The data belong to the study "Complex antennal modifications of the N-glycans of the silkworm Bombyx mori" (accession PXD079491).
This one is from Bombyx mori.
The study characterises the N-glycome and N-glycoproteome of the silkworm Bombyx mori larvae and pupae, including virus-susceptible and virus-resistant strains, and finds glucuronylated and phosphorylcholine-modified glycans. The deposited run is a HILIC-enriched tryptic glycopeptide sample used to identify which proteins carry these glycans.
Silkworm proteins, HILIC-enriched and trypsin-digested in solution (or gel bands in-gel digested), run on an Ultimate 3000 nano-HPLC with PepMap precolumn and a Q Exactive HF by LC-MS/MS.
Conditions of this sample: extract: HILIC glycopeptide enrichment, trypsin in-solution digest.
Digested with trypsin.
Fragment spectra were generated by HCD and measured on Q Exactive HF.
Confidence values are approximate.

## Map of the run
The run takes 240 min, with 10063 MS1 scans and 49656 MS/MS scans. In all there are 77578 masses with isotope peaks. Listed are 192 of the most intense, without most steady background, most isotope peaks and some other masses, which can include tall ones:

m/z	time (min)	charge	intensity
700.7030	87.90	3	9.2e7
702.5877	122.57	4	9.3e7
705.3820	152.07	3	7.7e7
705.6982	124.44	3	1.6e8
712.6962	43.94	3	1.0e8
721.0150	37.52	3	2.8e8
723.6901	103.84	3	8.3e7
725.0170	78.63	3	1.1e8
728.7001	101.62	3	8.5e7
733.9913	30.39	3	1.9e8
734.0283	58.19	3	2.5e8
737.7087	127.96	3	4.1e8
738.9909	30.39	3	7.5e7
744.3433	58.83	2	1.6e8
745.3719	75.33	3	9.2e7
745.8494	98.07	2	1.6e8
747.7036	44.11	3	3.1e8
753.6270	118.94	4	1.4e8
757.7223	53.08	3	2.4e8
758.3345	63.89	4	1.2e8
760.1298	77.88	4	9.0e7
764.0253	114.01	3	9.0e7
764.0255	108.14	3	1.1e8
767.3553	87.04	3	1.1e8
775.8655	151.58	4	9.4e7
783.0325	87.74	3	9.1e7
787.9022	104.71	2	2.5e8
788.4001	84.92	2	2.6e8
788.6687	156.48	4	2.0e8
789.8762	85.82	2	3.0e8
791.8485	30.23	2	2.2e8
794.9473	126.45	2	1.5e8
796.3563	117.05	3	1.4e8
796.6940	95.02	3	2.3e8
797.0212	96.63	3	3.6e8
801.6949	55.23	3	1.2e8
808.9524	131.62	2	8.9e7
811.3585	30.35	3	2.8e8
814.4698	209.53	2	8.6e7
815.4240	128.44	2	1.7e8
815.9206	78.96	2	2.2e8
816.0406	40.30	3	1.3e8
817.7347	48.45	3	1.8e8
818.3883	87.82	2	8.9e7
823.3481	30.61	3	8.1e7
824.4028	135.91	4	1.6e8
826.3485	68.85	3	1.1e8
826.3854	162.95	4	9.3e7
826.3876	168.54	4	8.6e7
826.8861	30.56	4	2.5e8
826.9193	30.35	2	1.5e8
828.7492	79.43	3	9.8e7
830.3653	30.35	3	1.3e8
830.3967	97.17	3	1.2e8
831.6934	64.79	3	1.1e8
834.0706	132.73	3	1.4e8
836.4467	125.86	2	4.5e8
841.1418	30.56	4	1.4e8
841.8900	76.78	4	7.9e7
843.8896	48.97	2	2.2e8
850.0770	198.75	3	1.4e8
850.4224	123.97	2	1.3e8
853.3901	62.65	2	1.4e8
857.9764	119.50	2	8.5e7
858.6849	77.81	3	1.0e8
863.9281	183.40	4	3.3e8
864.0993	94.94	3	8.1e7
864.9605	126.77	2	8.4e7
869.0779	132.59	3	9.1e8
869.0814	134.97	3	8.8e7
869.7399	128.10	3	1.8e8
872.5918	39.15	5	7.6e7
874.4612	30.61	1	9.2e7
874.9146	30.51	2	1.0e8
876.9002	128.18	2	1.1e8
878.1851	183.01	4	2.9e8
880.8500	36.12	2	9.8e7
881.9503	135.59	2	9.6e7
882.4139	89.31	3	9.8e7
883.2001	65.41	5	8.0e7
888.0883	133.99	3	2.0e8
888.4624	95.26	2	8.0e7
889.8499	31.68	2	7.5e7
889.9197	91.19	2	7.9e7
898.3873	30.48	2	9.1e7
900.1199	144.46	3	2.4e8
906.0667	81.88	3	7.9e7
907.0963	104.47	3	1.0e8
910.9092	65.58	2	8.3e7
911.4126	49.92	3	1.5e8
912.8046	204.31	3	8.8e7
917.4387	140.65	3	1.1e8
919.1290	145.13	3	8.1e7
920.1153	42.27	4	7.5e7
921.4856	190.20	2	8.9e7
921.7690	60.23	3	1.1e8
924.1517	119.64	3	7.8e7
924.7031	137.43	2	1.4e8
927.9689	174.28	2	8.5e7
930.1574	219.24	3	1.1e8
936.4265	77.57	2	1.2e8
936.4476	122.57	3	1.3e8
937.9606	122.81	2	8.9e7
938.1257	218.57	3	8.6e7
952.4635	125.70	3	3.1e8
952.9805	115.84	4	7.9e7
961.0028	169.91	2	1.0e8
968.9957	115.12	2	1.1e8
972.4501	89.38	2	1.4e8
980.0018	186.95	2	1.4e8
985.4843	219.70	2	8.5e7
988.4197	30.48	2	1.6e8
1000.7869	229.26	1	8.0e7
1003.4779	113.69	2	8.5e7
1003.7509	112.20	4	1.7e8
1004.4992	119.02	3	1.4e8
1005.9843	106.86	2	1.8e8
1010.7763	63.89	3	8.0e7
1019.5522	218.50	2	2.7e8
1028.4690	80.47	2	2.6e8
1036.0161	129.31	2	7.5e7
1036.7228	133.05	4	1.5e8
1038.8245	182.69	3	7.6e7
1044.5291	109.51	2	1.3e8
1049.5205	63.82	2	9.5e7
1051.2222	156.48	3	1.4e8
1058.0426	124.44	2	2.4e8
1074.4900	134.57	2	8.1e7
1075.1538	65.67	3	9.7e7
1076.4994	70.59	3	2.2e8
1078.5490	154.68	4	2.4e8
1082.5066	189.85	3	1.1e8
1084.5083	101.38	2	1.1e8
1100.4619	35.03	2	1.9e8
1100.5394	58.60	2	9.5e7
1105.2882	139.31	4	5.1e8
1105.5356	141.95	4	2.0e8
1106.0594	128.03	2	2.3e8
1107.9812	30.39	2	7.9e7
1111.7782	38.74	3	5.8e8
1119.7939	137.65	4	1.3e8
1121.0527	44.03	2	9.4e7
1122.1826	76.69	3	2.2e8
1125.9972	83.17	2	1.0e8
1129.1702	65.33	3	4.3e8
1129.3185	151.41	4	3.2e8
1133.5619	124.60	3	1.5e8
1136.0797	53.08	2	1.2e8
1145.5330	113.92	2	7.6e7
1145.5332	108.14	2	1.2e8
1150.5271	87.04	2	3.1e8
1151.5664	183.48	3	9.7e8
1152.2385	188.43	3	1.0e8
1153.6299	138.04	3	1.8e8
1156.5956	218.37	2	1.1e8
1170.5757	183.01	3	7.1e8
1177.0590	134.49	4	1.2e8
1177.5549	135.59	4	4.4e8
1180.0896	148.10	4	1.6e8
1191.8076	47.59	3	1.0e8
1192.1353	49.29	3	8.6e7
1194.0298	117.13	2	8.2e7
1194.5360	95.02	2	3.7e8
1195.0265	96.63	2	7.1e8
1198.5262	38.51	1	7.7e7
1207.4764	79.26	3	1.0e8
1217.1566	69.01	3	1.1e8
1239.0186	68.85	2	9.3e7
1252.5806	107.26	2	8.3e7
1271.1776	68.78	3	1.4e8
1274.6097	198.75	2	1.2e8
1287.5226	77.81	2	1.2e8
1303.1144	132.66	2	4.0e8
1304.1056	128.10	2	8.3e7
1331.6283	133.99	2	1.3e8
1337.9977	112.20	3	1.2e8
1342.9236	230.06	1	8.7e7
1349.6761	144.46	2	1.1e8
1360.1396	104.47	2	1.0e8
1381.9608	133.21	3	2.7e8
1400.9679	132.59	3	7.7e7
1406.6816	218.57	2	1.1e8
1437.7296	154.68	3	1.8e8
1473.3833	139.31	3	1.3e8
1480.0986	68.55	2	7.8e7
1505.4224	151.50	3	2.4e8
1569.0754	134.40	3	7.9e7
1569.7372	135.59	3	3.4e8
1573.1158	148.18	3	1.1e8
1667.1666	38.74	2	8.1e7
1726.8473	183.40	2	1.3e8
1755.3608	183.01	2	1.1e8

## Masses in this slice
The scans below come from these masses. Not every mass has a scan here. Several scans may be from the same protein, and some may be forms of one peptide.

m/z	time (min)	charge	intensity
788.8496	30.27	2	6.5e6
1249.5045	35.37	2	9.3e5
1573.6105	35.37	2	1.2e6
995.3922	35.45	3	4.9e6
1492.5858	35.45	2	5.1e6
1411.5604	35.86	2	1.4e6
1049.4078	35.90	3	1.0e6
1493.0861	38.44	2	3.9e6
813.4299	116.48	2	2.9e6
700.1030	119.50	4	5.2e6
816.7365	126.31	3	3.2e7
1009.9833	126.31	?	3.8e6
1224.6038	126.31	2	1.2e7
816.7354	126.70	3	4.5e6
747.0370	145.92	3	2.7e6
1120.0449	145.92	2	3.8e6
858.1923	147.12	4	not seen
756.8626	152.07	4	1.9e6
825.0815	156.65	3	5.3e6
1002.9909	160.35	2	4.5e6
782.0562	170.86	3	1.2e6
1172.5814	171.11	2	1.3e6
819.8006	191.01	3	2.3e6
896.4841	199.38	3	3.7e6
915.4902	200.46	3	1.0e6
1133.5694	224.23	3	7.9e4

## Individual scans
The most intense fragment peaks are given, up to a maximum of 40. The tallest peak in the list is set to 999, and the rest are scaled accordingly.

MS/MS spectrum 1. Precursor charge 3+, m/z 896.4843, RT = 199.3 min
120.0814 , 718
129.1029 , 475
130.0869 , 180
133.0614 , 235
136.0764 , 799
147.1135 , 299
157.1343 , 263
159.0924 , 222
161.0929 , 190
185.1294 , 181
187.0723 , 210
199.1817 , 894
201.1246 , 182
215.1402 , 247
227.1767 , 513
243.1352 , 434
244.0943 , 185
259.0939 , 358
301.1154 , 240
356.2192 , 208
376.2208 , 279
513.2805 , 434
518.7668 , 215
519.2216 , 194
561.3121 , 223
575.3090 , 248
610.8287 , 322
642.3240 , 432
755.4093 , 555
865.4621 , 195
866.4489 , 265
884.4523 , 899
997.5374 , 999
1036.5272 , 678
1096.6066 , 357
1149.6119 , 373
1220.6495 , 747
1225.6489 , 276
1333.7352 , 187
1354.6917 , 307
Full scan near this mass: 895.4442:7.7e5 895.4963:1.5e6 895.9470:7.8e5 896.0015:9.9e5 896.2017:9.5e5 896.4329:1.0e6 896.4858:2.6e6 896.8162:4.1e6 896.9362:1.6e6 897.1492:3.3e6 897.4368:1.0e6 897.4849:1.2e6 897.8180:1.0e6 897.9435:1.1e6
Labelled peaks: y1-H2O 129.1029; y1-NH3 130.0869; y1 147.1135; int. IA-CO 157.1343; imm(W) 159.0924; int. IA 185.1294; a2 199.1817; y2-NH3 201.1246; int. IE-CO 215.1402; b2 227.1767; int. IE 243.1352; int. EE 259.0939; b3 356.2192; y4 376.2208; y5 513.2805; b9^2 518.7668; b10^2 575.3090; b11^2 610.8287; y6 642.3240; y7 755.4093; b7 865.4621; y8-H2O 866.4489; y8 884.4523; y9 997.5374; b9 1036.5272; y10 1096.6066; b10 1149.6119; b11 1220.6495; y11 1225.6489; b12 1333.7352; y12 1354.6917
Proposed sequence: LIEVSHWGNIAIEEVIEIEHTGAK, firm
From: Dolichyl-diphosphooligosaccharide--protein glycosyltransferase subunit 1 (A0A8R1WP08)

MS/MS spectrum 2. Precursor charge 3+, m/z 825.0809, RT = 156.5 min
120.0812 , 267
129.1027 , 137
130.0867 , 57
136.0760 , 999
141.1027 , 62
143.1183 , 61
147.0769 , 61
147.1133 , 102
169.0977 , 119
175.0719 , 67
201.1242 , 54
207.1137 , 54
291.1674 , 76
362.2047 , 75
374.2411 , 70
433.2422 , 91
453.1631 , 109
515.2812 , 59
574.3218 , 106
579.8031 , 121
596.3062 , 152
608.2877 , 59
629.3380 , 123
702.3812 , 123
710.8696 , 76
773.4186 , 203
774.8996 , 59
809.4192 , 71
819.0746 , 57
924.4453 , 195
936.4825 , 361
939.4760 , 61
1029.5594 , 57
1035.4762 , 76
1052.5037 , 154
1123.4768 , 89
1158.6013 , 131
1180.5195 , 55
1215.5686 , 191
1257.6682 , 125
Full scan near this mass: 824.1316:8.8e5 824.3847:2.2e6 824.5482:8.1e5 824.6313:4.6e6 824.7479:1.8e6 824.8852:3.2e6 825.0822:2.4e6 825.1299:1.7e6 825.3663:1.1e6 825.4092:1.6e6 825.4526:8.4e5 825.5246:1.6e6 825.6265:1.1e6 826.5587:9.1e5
Labelled peaks: imm(F) 120.0812; y1-H2O 129.1027; y1-NH3 130.0867; imm(Y) 136.0760; y1 147.1133; y3 291.1674; y4 362.2047; y5 433.2422; b9^2 515.2812; b10^2 579.8031; y6 596.3062; y11^2 608.2877; b11^2 629.3380; b12^2 710.8696; b13^2 774.8996; y8 809.4192; precursor-NH3^3 819.0746; y9 924.4453; b9 1029.5594; y10-NH3 1035.4762; y10 1052.5037; b10 1158.6013; y11 1215.5686; b11 1257.6682
Proposed sequence: KHGLFLFADEVYQDNVYAAGSK isolated at M+1, firm
From: alanine transaminase (A0A8R2LY49)

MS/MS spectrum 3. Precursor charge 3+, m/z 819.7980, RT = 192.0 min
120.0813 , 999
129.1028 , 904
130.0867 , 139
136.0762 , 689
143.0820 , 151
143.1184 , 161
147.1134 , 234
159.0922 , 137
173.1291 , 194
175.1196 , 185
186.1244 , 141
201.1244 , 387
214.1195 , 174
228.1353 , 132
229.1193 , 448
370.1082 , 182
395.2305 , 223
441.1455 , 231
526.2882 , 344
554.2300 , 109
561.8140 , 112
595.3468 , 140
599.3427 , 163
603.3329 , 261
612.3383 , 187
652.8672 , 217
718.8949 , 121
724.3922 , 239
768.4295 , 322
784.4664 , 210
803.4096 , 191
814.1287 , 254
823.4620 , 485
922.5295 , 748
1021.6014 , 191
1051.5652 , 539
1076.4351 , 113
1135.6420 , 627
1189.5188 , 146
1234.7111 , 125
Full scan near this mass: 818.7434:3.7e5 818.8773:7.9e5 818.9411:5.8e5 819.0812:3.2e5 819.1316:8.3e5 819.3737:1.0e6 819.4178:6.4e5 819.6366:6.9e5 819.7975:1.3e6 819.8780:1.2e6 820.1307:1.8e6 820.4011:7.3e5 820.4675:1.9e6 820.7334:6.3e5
Labelled peaks: imm(F) 120.0813; y1-H2O 129.1028; y1-NH3 130.0867; y1 147.1134; int. VN-CO 186.1244; a2 201.1244; int. VN 214.1195; int. LN 228.1353; b2 229.1193; y3 395.2305; b11^2 561.8140; y5 595.3468; b5 599.3427; b12-H2O^2 603.3329; b12^2 612.3383; b13-H2O^2 652.8672; b14^2 718.8949; y6 724.3922; b15^2 768.4295; y7 823.4620; y8 922.5295; y9 1021.6014; y10 1135.6420; y11 1234.7111
Proposed sequence: VELKEPLNAGATVNVVVETVFTK, firm
From: Dolichyl-diphosphooligosaccharide--protein glycosyltransferase subunit 1 (A0A8R1WP08)

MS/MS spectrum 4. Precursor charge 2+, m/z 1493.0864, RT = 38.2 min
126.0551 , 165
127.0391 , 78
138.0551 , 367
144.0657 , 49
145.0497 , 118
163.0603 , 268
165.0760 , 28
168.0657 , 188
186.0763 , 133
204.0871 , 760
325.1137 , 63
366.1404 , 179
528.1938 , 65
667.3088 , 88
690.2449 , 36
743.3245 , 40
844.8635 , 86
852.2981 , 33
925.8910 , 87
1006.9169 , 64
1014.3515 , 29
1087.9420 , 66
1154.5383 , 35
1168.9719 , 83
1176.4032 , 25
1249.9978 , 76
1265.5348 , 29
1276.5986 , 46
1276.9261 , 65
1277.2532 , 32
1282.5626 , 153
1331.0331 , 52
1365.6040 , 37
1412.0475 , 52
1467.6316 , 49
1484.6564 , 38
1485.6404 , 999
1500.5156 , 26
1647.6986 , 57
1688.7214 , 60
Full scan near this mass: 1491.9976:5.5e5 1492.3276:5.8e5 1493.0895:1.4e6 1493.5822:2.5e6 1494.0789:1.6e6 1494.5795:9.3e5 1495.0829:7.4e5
Labelled peaks: none made
Proposed sequence: no peptide assigned

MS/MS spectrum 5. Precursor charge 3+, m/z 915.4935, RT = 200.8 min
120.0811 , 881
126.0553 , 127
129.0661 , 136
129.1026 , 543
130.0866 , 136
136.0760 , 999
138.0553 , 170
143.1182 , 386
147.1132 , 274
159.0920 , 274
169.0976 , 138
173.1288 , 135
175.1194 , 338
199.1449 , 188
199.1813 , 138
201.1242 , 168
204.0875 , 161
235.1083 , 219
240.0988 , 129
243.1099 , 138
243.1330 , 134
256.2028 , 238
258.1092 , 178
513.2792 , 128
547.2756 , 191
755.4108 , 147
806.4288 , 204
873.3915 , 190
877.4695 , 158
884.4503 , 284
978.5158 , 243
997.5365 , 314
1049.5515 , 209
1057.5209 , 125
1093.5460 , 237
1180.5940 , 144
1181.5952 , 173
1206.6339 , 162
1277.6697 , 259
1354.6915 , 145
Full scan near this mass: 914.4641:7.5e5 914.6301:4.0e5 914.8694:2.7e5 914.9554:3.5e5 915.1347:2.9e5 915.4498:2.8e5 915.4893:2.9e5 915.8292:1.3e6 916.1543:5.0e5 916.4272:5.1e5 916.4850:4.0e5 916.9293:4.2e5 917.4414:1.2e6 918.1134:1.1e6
Labelled peaks: y1-H2O 129.1026; y1-NH3 130.0866; y1 147.1132; imm(W) 159.0920; a2 199.1813; y2-NH3 201.1242; y5 513.2792; b9^2 547.2756; y7 755.4108; y8 884.4503; y9 997.5365; b9 1093.5460; b10 1206.6339; b11 1277.6697; y12 1354.6915
Proposed sequence: LIEVSH[Carbamidomethyl]WGNIAIEEVIEIEHTGAK, speculative or [Carbamidomethyl]-LIEVSHWGNIAIEEVIEIEHTGAK, speculative
The peaks do not settle the modification site.
From: Dolichyl-diphosphooligosaccharide--protein glycosyltransferase subunit 1 (A0A8R1WP08), if the peptide is right

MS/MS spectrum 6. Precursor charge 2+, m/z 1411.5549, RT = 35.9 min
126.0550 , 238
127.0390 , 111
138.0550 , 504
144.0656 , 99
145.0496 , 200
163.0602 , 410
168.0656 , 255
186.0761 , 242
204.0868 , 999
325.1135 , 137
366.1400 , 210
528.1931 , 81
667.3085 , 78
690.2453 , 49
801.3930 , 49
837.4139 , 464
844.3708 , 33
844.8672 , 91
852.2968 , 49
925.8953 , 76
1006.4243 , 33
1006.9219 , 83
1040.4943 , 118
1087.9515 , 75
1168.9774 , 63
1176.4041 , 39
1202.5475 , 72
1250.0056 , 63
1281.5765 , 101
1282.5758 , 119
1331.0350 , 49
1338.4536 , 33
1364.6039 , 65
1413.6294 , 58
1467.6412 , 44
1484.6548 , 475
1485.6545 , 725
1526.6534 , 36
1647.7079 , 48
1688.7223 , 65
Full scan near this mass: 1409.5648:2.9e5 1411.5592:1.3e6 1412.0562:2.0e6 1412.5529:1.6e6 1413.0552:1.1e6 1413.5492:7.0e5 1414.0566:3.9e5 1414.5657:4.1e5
Labelled peaks: none made
Proposed sequence: no peptide assigned

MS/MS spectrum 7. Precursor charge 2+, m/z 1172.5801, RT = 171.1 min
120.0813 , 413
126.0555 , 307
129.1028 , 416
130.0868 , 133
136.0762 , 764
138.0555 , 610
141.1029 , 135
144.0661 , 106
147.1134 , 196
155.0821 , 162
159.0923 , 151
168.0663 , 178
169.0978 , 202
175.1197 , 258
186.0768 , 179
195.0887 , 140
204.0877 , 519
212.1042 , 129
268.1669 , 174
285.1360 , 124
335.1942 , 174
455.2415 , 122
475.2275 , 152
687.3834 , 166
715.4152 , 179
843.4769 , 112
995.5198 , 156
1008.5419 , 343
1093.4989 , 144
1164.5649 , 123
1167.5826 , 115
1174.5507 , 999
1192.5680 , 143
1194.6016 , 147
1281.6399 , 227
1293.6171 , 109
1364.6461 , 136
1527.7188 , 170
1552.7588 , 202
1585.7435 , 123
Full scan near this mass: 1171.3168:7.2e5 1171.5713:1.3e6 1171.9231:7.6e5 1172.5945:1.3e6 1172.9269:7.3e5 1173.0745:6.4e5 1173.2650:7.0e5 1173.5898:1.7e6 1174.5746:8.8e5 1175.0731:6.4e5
Labelled peaks: imm(F) 120.0813; y1-H2O 129.1028; y1-NH3 130.0868; imm(Y) 136.0762; y1 147.1134; b2 195.0887; b4 455.2415
Proposed sequence: HGLFLFADEVYQDNVYAAGSK, tentative
From: alanine transaminase (A0A8R2LY49), if the peptide is right

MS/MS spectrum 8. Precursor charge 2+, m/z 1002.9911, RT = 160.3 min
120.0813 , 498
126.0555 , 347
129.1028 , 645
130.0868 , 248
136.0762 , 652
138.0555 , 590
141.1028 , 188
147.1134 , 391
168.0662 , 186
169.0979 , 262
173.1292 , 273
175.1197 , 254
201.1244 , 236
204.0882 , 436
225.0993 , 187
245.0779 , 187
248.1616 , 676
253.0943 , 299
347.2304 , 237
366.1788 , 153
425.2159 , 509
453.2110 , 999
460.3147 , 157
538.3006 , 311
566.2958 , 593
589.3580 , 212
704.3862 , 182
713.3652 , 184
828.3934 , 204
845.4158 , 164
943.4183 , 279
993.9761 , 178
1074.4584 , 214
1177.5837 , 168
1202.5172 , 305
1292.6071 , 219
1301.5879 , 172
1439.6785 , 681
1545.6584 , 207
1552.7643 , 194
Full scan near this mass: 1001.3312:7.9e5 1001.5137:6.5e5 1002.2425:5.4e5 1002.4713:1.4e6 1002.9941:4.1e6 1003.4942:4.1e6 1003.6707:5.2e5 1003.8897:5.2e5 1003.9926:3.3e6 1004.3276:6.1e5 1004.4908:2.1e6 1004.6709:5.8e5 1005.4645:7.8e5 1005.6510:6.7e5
Labelled peaks: imm(F) 120.0813; y1-H2O 129.1028; y1-NH3 130.0868; y1 147.1134; a2 173.1292; b2 201.1244; int. DH-CO 225.0993; int. DE 245.0779; y2 248.1616; int. DH 253.0943; y3 347.2304; int. IDH 366.1788; a4 425.2159; b4 453.2110; y4 460.3147; a5 538.3006; b5 566.2958; y5 589.3580; y6 704.3862; b6 713.3652; b7 828.3934; y14^2 845.4158; b8 943.4183; precursor-H2O^2 993.9761; b9 1074.4584; y10 1177.5837; b10 1202.5172; y11 1292.6071; b11 1301.5879; y12 1439.6785; b13 1545.6584; y13 1552.7643
Proposed sequence: SIDHIFDDMQVDELVTK, firm
From: Dolichyl-diphosphooligosaccharide--protein glycosyltransferase subunit 1 (A0A8R1WP08)

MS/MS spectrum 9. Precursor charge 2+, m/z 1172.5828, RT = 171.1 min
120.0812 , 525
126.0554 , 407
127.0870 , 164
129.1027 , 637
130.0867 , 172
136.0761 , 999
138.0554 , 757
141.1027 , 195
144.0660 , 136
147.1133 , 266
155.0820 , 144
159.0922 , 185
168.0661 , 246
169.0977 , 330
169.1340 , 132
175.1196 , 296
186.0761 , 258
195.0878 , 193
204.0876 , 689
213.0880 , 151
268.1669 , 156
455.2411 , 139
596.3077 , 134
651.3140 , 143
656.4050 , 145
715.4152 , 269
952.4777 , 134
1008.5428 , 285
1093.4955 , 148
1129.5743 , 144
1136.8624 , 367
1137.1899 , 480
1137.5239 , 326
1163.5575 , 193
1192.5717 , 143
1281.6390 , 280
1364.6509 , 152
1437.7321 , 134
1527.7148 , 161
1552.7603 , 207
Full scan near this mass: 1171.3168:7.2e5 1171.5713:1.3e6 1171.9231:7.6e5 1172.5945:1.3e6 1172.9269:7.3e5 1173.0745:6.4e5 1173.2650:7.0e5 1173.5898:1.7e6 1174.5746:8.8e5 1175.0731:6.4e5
Labelled peaks: imm(F) 120.0812; y1-H2O 129.1027; y1-NH3 130.0867; imm(Y) 136.0761; y1 147.1133; b2 195.0878; b4 455.2411; y6 596.3077; b10 1129.5743; precursor-H2O^2 1163.5575
Proposed sequence: HGLFLFADEVYQDNVYAAGSK, good
From: alanine transaminase (A0A8R2LY49)

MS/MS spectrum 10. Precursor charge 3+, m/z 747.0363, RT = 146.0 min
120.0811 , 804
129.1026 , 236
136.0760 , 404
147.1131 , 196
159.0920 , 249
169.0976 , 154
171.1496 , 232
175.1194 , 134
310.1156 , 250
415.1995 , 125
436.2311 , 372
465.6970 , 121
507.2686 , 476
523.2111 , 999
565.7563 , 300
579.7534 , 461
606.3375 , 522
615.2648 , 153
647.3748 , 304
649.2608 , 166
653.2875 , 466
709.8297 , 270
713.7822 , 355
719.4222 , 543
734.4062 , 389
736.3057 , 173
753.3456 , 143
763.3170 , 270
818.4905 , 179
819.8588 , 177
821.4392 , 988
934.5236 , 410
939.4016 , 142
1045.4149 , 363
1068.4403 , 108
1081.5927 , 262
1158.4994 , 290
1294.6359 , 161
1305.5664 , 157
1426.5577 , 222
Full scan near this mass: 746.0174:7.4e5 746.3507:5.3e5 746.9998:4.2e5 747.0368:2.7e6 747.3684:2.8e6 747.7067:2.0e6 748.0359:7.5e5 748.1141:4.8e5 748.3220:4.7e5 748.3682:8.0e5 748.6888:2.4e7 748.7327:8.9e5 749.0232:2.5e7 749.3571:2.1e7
Labelled peaks: imm(F) 120.0811; y1-H2O 129.1026; y1 147.1131; imm(W) 159.0920; int. PA 169.0976; b3 310.1156; b8^2 465.6970; b9^2 523.2111; b10^2 579.7534; b6 615.2648; y7 647.3748; b11^2 653.2875; b12^2 709.8297; y8 734.4062; int. PAHWED 736.3057; b13^2 753.3456; y9 821.4392; y10 934.5236; b9 1045.4149; y11 1081.5927; b10 1158.4994; b11 1305.5664
Proposed sequence: DGHPAHWEDIFLSSGASTAIK, firm
From: alanine transaminase (A0A8R2LY49)

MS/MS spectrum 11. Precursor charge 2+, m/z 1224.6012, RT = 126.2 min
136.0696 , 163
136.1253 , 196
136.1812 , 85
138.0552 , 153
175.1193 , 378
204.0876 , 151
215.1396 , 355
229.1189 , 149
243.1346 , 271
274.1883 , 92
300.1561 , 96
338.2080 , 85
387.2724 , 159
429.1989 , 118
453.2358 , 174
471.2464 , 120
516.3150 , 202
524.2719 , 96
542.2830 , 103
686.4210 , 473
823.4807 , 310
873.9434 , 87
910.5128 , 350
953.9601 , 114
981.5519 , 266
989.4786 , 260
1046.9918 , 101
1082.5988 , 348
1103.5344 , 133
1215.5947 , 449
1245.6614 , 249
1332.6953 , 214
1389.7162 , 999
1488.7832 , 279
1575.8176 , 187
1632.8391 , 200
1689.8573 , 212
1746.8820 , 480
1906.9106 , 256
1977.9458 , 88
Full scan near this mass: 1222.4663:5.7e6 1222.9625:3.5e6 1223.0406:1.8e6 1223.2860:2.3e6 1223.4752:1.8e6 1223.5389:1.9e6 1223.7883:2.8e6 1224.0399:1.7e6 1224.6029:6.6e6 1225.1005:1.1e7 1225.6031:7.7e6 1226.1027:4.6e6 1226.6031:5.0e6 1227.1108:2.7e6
Labelled peaks: y1 175.1193; a2 215.1396; int. LD 229.1189; b2 243.1346; y2 274.1883; int. LDA 300.1561; b3-H2O 338.2080; y3 387.2724; b4-H2O 453.2358; b4 471.2464; y4 516.3150; b5-H2O 524.2719; b5 542.2830; y6 686.4210; y7 823.4807; y18^2 873.9434; y8 910.5128; y19^2 953.9601; y9 981.5519; y20^2 989.4786; y21^2 1046.9918; y10 1082.5988; y22^2 1103.5344; precursor-H2O^2 1215.5947; y11 1245.6614; y12 1332.6953; y13 1389.7162; y14 1488.7832; y15 1575.8176; y16 1632.8391; y17 1689.8573; y18 1746.8820; y19 1906.9106; y20 1977.9458
Proposed sequence: EILDAC[Carbamidomethyl]GGGSVGSYTASHGIELVR, firm
From: alanine transaminase (A0A8R2LY49)

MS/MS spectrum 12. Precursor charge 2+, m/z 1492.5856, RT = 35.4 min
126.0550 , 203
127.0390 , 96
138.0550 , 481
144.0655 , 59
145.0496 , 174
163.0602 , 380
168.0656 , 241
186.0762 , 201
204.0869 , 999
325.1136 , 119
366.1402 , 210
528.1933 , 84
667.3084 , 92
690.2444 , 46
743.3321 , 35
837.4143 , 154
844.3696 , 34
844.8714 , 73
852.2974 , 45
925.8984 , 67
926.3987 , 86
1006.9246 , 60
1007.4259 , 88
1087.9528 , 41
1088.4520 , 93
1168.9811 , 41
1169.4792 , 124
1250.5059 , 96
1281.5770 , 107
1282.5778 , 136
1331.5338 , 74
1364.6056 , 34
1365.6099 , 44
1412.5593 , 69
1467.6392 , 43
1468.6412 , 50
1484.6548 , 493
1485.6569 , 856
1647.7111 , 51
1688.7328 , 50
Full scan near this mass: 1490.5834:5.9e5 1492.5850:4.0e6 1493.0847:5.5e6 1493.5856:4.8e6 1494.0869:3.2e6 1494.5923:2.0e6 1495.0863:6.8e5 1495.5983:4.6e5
Labelled peaks: none made
Proposed sequence: no peptide assigned

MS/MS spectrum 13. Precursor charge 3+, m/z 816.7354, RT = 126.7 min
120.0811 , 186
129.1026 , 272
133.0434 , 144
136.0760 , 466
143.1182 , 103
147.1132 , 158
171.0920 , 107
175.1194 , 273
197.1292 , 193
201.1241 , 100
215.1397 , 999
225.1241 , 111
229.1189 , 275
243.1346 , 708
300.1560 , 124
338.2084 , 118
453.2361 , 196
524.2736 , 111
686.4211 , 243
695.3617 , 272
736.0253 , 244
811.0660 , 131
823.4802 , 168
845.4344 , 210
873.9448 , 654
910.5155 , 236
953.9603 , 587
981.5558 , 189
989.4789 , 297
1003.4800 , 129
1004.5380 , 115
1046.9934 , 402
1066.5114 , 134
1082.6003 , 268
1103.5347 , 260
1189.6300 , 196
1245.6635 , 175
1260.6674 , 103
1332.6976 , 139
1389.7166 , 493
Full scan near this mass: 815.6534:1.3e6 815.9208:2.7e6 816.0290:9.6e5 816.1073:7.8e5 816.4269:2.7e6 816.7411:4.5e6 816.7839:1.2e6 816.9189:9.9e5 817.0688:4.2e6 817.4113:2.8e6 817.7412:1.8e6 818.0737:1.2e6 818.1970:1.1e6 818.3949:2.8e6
The same neutral mass as scan 11, at another charge and at about the same time. Shared peaks include that scan's y11, y12, y13, y18^2, y19^2, y20^2, y21^2 and y22^2.
Labelled peaks: imm(C(cam)) 133.0434; imm(Y) 136.0760; y1 175.1194; int. LD-CO 201.1241; a2 215.1397; b2-H2O 225.1241; int. LD 229.1189; b2 243.1346; int. LDA 300.1560; b3-H2O 338.2084; b4-H2O 453.2361; b5-H2O 524.2736; y6 686.4211; y13^2 695.3617; y22^3 736.0253; precursor-NH3^3 811.0660; y7 823.4802; y17^2 845.4344; y18^2 873.9448; y8 910.5155; y19^2 953.9603; y9 981.5558; y20^2 989.4789; y21^2 1046.9934; y10 1082.6003; y22^2 1103.5347; y11 1245.6635; y12 1332.6976; y13 1389.7166
Proposed sequence: EILDAC[Carbamidomethyl]GGGSVGSYTASHGIELVR, firm
From: alanine transaminase (A0A8R2LY49)

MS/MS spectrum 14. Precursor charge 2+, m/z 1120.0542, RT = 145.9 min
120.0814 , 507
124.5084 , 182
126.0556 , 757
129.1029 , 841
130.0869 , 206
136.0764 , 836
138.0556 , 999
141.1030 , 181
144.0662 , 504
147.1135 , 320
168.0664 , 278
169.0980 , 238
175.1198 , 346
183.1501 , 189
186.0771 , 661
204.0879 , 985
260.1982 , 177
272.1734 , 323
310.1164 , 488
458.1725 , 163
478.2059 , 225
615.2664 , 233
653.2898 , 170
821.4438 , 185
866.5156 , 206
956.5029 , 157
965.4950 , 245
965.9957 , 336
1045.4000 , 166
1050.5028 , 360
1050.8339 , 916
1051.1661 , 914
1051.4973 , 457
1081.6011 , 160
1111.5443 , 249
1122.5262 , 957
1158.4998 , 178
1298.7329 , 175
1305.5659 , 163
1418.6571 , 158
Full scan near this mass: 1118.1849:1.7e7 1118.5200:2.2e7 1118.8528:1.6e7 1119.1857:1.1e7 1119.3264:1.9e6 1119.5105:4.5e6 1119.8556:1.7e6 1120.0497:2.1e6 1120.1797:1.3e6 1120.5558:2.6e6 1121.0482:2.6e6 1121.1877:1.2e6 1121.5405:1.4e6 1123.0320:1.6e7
Same neutral mass as scan 10, in a different charge state and at about the same time. Recurring here: that scan's b3, b6, b10, b11, b11^2, y1, y9 and y11.
Labelled peaks: imm(F) 120.0814; y1-H2O 129.1029; y1-NH3 130.0869; y1 147.1135; y2 260.1982; b3 310.1164; b5 478.2059; b6 615.2664; b11^2 653.2898; y9 821.4438; y18^2 965.4950; y18^2 M+1 965.9957; y11 1081.6011; precursor-NH3^2 1111.5443; b10 1158.4998; b11 1305.5659; b12 1418.6571
Proposed sequence: DGHPAHWEDIFLSSGASTAIK, good
From: alanine transaminase (A0A8R2LY49)

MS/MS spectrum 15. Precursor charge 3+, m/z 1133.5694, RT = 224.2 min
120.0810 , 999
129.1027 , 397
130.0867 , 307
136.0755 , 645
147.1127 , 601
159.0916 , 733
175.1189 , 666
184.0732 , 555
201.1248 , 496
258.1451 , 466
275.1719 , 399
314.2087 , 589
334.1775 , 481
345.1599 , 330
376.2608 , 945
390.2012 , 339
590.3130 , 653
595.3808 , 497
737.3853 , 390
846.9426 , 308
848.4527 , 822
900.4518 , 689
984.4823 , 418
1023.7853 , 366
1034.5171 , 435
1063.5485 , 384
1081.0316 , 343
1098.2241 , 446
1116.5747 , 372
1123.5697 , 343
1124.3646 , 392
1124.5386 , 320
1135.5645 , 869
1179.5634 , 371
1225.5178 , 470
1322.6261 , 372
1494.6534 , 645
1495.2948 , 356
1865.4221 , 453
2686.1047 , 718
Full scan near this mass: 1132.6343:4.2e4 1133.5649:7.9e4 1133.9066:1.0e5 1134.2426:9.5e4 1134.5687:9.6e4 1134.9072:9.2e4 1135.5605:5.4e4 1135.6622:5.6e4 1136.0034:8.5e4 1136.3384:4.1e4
Labelled peaks: imm(F) 120.0810; y1-H2O 129.1027; y1-NH3 130.0867; imm(Y) 136.0755; y1 147.1127; b2 201.1248; y2-NH3 258.1451; y2 275.1719; b3 314.2087; int. LC[Carbamidomethyl]A 345.1599; y3 390.2012; y5 590.3130; b6-H2O 595.3808; y6 737.3853; y7 900.4518; y11 1322.6261; y13 1494.6534
Proposed sequence: SLIISVLEGVC[Carbamidomethyl]YLLC[Carbamidomethyl]ALGDGSMFYFTVDQK, good
From: DNA damage-binding protein 1 (A0A8R2AJ91)

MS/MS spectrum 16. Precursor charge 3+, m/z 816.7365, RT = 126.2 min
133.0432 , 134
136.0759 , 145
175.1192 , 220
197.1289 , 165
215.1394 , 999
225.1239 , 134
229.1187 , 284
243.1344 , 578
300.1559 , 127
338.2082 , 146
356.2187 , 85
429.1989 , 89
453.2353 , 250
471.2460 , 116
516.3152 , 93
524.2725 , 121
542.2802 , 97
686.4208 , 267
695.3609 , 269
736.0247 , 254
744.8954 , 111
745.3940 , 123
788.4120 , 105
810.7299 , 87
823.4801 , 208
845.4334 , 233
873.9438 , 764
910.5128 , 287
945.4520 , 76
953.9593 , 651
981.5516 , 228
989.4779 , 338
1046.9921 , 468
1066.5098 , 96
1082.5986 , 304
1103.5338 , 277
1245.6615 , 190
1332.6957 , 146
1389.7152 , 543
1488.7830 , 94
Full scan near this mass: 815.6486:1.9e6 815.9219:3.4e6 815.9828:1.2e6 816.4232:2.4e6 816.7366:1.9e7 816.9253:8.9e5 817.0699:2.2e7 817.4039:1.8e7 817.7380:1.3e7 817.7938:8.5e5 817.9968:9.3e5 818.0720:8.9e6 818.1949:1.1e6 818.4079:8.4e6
Same neutral mass as scan 11, in a different charge state and at about the same time. Shared peaks include scan 11's y12, y13, y14, y18^2, y19^2, y20^2, y21^2 and y22^2.
Labelled peaks: imm(C(cam)) 133.0432; imm(Y) 136.0759; y1 175.1192; a2 215.1394; b2-H2O 225.1239; int. LD 229.1187; b2 243.1344; int. LDA 300.1559; b3-H2O 338.2082; b3 356.2187; b4-H2O 453.2353; b4 471.2460; y4 516.3152; b5-H2O 524.2725; b5 542.2802; y6 686.4208; y13^2 695.3609; y22^3 736.0247; y14^2 744.8954; y14^2 M+1 745.3940; y15^2 788.4120; precursor-H2O^3 810.7299; y7 823.4801; y17^2 845.4334; y18^2 873.9438; y8 910.5128; y19-NH3^2 945.4520; y19^2 953.9593; y9 981.5516; y20^2 989.4779; y21^2 1046.9921; y10 1082.5986; y22^2 1103.5338; y11 1245.6615; y12 1332.6957; y13 1389.7152; y14 1488.7830
Proposed sequence: EILDAC[Carbamidomethyl]GGGSVGSYTASHGIELVR, firm
From: alanine transaminase (A0A8R2LY49)

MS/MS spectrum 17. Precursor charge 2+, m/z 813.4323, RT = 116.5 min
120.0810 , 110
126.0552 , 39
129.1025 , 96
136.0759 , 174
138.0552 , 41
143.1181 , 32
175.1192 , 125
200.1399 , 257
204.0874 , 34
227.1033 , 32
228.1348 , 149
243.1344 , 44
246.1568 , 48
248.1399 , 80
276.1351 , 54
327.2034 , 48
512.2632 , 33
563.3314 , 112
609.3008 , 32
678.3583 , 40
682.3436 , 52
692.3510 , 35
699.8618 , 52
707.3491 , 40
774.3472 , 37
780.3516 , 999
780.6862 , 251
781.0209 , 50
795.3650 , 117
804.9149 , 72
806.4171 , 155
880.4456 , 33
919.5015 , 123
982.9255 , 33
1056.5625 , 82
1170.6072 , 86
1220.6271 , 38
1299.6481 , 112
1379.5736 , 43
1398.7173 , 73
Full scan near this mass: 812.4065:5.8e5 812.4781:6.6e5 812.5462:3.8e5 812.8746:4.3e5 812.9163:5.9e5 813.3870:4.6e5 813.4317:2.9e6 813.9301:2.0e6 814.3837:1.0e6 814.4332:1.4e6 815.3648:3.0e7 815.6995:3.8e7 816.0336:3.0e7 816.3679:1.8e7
Labelled peaks: imm(F) 120.0810; y1 175.1192; a2 200.1399; b2 228.1348; int. FQ-CO 248.1399; int. FQ 276.1351; b3 327.2034; y4 563.3314; y5 678.3583; y11^2 699.8618; b6 707.3491; precursor-NH3^2 804.9149; y6 806.4171; y7 919.5015; y8 1056.5625; y9 1170.6072; y10 1299.6481; y11 1398.7173
Proposed sequence: NIVENHIQDFQIR, firm
From: Dolichyl-diphosphooligosaccharide--protein glycosyltransferase subunit 1 (A0A8R1WP08)

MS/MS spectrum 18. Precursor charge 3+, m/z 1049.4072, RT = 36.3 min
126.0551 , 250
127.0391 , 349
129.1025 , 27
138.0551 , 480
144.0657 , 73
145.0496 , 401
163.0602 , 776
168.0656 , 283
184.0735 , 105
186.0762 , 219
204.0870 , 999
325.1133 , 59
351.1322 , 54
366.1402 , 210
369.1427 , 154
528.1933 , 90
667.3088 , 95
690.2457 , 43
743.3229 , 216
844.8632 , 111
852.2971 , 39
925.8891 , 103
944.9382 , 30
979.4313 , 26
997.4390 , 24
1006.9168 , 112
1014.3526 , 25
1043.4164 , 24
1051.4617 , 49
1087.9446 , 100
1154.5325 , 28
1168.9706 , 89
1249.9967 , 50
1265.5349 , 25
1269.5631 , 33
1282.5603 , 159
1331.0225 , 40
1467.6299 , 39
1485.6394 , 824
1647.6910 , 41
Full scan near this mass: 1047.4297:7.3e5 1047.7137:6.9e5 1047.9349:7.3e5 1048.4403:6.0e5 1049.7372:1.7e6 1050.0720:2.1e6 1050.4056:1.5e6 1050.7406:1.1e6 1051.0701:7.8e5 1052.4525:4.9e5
Labelled peaks: none made
Proposed sequence: unassigned

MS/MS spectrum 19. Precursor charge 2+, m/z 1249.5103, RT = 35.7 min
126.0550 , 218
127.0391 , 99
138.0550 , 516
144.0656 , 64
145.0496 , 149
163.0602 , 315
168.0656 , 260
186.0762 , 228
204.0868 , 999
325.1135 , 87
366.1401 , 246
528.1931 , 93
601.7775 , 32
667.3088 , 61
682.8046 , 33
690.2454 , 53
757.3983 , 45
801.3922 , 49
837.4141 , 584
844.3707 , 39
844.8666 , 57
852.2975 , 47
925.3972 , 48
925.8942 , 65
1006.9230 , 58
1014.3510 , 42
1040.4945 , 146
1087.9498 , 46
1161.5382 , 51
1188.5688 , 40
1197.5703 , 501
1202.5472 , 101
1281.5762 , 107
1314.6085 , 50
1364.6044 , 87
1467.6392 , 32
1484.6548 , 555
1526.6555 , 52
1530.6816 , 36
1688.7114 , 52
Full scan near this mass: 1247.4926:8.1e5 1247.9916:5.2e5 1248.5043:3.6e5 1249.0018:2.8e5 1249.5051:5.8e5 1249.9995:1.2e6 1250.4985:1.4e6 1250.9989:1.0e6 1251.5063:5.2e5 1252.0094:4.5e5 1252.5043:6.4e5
Labelled peaks: none made
Proposed sequence: unknown

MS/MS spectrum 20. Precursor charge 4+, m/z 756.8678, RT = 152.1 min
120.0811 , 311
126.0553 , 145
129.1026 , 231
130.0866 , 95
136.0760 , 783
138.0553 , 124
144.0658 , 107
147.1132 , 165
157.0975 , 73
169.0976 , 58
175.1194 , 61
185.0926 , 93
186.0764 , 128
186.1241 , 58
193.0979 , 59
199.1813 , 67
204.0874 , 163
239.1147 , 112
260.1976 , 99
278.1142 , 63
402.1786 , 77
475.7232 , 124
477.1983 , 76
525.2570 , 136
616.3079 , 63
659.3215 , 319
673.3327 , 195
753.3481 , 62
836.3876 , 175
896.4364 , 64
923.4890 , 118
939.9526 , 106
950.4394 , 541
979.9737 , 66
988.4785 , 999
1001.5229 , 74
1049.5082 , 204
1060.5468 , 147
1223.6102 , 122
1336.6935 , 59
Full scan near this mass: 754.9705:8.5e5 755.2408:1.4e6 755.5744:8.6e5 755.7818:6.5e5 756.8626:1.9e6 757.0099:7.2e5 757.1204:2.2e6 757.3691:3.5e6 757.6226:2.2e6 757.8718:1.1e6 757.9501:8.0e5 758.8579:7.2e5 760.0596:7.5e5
Labelled peaks: y1-H2O 129.1026; y1-NH3 130.0866; imm(Y) 136.0760; y1 147.1132; int. PS-CO 157.0975; int. PS 185.0926; b2 239.1147; y2 260.1976; int. YN 278.1142; b3 402.1786; b8^2 475.7232; int. PSYE 477.1983; b9^2 525.2570; b5 616.3079; y16^3 659.3215; b6 673.3327; int. PSYEYL 753.3481; y14^2 896.4364; y8 923.4890; y15^2 939.9526; b8 950.4394; y16-NH3^2 979.9737; y16^2 988.4785; b9 1049.5082; y9 1060.5468; y10 1223.6102; y11 1336.6935
Proposed sequence: THYTLGYNVPSYEYLYHSGNEYLLK, firm
From: Dolichyl-diphosphooligosaccharide--protein glycosyltransferase subunit 1 (A0A8R1WP08)

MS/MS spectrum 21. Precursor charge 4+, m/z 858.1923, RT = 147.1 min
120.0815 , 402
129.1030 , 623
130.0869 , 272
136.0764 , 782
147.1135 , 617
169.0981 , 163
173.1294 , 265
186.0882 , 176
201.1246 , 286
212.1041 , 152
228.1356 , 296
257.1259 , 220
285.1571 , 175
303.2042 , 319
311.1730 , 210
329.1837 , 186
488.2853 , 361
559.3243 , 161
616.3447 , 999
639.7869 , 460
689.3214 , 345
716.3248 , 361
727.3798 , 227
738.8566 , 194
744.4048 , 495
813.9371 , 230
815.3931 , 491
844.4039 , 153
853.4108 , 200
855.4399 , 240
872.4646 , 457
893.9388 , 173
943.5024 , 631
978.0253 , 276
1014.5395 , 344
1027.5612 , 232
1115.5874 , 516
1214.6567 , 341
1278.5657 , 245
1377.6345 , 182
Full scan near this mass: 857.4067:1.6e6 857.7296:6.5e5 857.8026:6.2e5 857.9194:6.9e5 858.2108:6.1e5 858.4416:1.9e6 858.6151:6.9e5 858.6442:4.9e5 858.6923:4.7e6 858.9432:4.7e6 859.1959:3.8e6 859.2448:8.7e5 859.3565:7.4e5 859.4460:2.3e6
Labelled peaks: none made
Proposed sequence: none found
Some peaks fit a peptide that may have been co-isolated: VTSDQGQVYDQGVVQTVQQGVVTAAQQGAGQGVK, charge 4, m/z 858.44; its peaks: y1 147.1135; b2 201.1246; y3 303.2042; y5 488.2853; y7 616.3447; b7 716.3248; y8 744.4048; b8 815.3931; y9 872.4646; y11 1014.5395; y12 1115.5874; y13 1214.6567; b12 1278.5657; b13 1377.6345

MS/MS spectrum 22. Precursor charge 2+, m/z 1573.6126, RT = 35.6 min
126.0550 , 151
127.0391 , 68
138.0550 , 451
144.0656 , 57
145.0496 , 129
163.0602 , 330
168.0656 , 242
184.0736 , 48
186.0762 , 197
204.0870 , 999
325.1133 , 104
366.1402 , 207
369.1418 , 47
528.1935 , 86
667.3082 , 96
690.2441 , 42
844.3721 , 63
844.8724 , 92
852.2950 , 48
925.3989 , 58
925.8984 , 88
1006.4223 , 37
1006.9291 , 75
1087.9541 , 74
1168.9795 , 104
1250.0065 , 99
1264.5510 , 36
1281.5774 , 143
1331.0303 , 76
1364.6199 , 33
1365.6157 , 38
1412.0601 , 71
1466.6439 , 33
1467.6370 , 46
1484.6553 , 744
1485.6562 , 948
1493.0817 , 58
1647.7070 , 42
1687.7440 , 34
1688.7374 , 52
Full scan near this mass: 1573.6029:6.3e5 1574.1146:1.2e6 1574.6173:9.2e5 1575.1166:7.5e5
Labelled peaks: none made
Proposed sequence: unidentified

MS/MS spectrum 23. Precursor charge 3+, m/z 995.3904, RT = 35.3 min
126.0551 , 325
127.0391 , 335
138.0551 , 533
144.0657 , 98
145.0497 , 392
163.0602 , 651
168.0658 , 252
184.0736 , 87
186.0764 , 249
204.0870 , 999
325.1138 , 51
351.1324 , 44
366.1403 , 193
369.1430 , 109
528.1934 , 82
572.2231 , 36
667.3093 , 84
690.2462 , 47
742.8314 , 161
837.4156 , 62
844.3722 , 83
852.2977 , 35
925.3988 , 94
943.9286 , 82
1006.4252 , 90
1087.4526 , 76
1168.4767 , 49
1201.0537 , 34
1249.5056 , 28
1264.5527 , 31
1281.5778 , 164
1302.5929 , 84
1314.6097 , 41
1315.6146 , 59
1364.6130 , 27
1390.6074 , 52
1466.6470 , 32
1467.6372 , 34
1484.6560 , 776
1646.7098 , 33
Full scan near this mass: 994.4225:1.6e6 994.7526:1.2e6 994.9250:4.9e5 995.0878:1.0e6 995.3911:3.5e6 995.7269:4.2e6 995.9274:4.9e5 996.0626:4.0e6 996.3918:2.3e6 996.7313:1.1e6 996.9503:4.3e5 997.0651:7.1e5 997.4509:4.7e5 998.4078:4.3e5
Labelled peaks: none made
Proposed sequence: unassigned

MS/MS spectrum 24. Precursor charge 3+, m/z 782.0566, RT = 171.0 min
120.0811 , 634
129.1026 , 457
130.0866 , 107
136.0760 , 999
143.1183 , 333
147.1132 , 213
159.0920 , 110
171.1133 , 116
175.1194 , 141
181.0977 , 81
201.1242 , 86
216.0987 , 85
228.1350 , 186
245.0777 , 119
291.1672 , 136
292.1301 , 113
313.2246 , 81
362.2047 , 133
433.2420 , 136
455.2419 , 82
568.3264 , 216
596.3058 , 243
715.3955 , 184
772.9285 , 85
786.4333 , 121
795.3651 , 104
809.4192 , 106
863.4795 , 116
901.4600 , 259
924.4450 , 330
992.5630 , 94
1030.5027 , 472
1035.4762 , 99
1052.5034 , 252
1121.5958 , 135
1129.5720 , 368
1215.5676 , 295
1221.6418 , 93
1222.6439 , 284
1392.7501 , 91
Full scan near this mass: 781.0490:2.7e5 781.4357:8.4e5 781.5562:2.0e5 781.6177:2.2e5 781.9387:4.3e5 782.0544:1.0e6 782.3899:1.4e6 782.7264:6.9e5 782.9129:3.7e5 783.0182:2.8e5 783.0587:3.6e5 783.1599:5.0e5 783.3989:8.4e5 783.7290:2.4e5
Same neutral mass as scan 9, at another charge and at about the same time. The peaks in common include scan 9's b4, b10, y1 and y6.
Labelled peaks: imm(F) 120.0811; y1-H2O 129.1026; y1-NH3 130.0866; imm(Y) 136.0760; int. GL-CO 143.1183; y1 147.1132; int. GL 171.1133; int. AGS 216.0987; int. DE 245.0777; y3 291.1672; int. YQ 292.1301; y4 362.2047; y5 433.2420; b4 455.2419; b5 568.3264; y6 596.3058; b6 715.3955; b7 786.4333; y8 809.4192; b8 901.4600; y9 924.4450; b9 1030.5027; y10-NH3 1035.4762; y10 1052.5034; b10 1129.5720; y11 1215.5676
Proposed sequence: HGLFLFADEVYQDNVYAAGSK, firm
From: alanine transaminase (A0A8R2LY49)

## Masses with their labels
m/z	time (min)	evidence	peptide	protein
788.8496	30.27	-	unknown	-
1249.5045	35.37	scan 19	unknown	-
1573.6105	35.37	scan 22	unknown	-
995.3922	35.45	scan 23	unknown	-
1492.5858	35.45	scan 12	unknown	-
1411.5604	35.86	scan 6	unknown	-
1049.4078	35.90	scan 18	unknown	-
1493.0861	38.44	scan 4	unknown	-
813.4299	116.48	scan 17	NIVENHIQDFQIR	Dolichyl-diphosphooligosaccharide--protein glycosyltransferase subunit 1 (A0A8R1WP08)
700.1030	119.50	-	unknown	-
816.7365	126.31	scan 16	EILDAC[Carbamidomethyl]GGGSVGSYTASHGIELVR	alanine transaminase (A0A8R2LY49)
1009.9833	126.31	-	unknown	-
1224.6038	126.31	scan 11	EILDAC[Carbamidomethyl]GGGSVGSYTASHGIELVR	alanine transaminase (A0A8R2LY49)
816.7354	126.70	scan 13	EILDAC[Carbamidomethyl]GGGSVGSYTASHGIELVR	alanine transaminase (A0A8R2LY49)
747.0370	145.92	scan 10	DGHPAHWEDIFLSSGASTAIK	alanine transaminase (A0A8R2LY49)
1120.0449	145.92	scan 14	DGHPAHWEDIFLSSGASTAIK	alanine transaminase (A0A8R2LY49)
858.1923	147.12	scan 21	unknown	-
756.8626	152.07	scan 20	THYTLGYNVPSYEYLYHSGNEYLLK	Dolichyl-diphosphooligosaccharide--protein glycosyltransferase subunit 1 (A0A8R1WP08)
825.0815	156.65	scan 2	KHGLFLFADEVYQDNVYAAGSK isolated at M+1	alanine transaminase (A0A8R2LY49)
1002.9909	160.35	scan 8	SIDHIFDDMQVDELVTK	Dolichyl-diphosphooligosaccharide--protein glycosyltransferase subunit 1 (A0A8R1WP08)
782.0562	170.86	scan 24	HGLFLFADEVYQDNVYAAGSK	alanine transaminase (A0A8R2LY49)
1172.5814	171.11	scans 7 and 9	HGLFLFADEVYQDNVYAAGSK	alanine transaminase (A0A8R2LY49)
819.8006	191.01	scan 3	VELKEPLNAGATVNVVVETVFTK	Dolichyl-diphosphooligosaccharide--protein glycosyltransferase subunit 1 (A0A8R1WP08)
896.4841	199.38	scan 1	LIEVSHWGNIAIEEVIEIEHTGAK	Dolichyl-diphosphooligosaccharide--protein glycosyltransferase subunit 1 (A0A8R1WP08)
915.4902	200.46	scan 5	LIEVSH[Carbamidomethyl]WGNIAIEEVIEIEHTGAK (only a guess)	Dolichyl-diphosphooligosaccharide--protein glycosyltransferase subunit 1 (A0A8R1WP08), if the peptide is right
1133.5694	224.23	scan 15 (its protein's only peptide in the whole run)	SLIISVLEGVC[Carbamidomethyl]YLLC[Carbamidomethyl]ALGDGSMFYFTVDQK	DNA damage-binding protein 1 (A0A8R2AJ91) (rests on one peptide)

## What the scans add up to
- Scans 1, 3, 8, 17 and 20: 5 peptides of Dolichyl-diphosphooligosaccharide--protein glycosyltransferase subunit 1 (A0A8R1WP08). These scans cover residues 113-135, 231-254, 326-350, 353-369 and 413-425 of its 468 residues. Scan 5 may belong here too.
- Scans 2, 9, 10, 11, 13, 14, 16 and 24: 4 peptides of alanine transaminase (A0A8R2LY49). These scans cover residues 131-154, 165-185 and 284-305 of its 516 residues. Scan 7 may belong here too.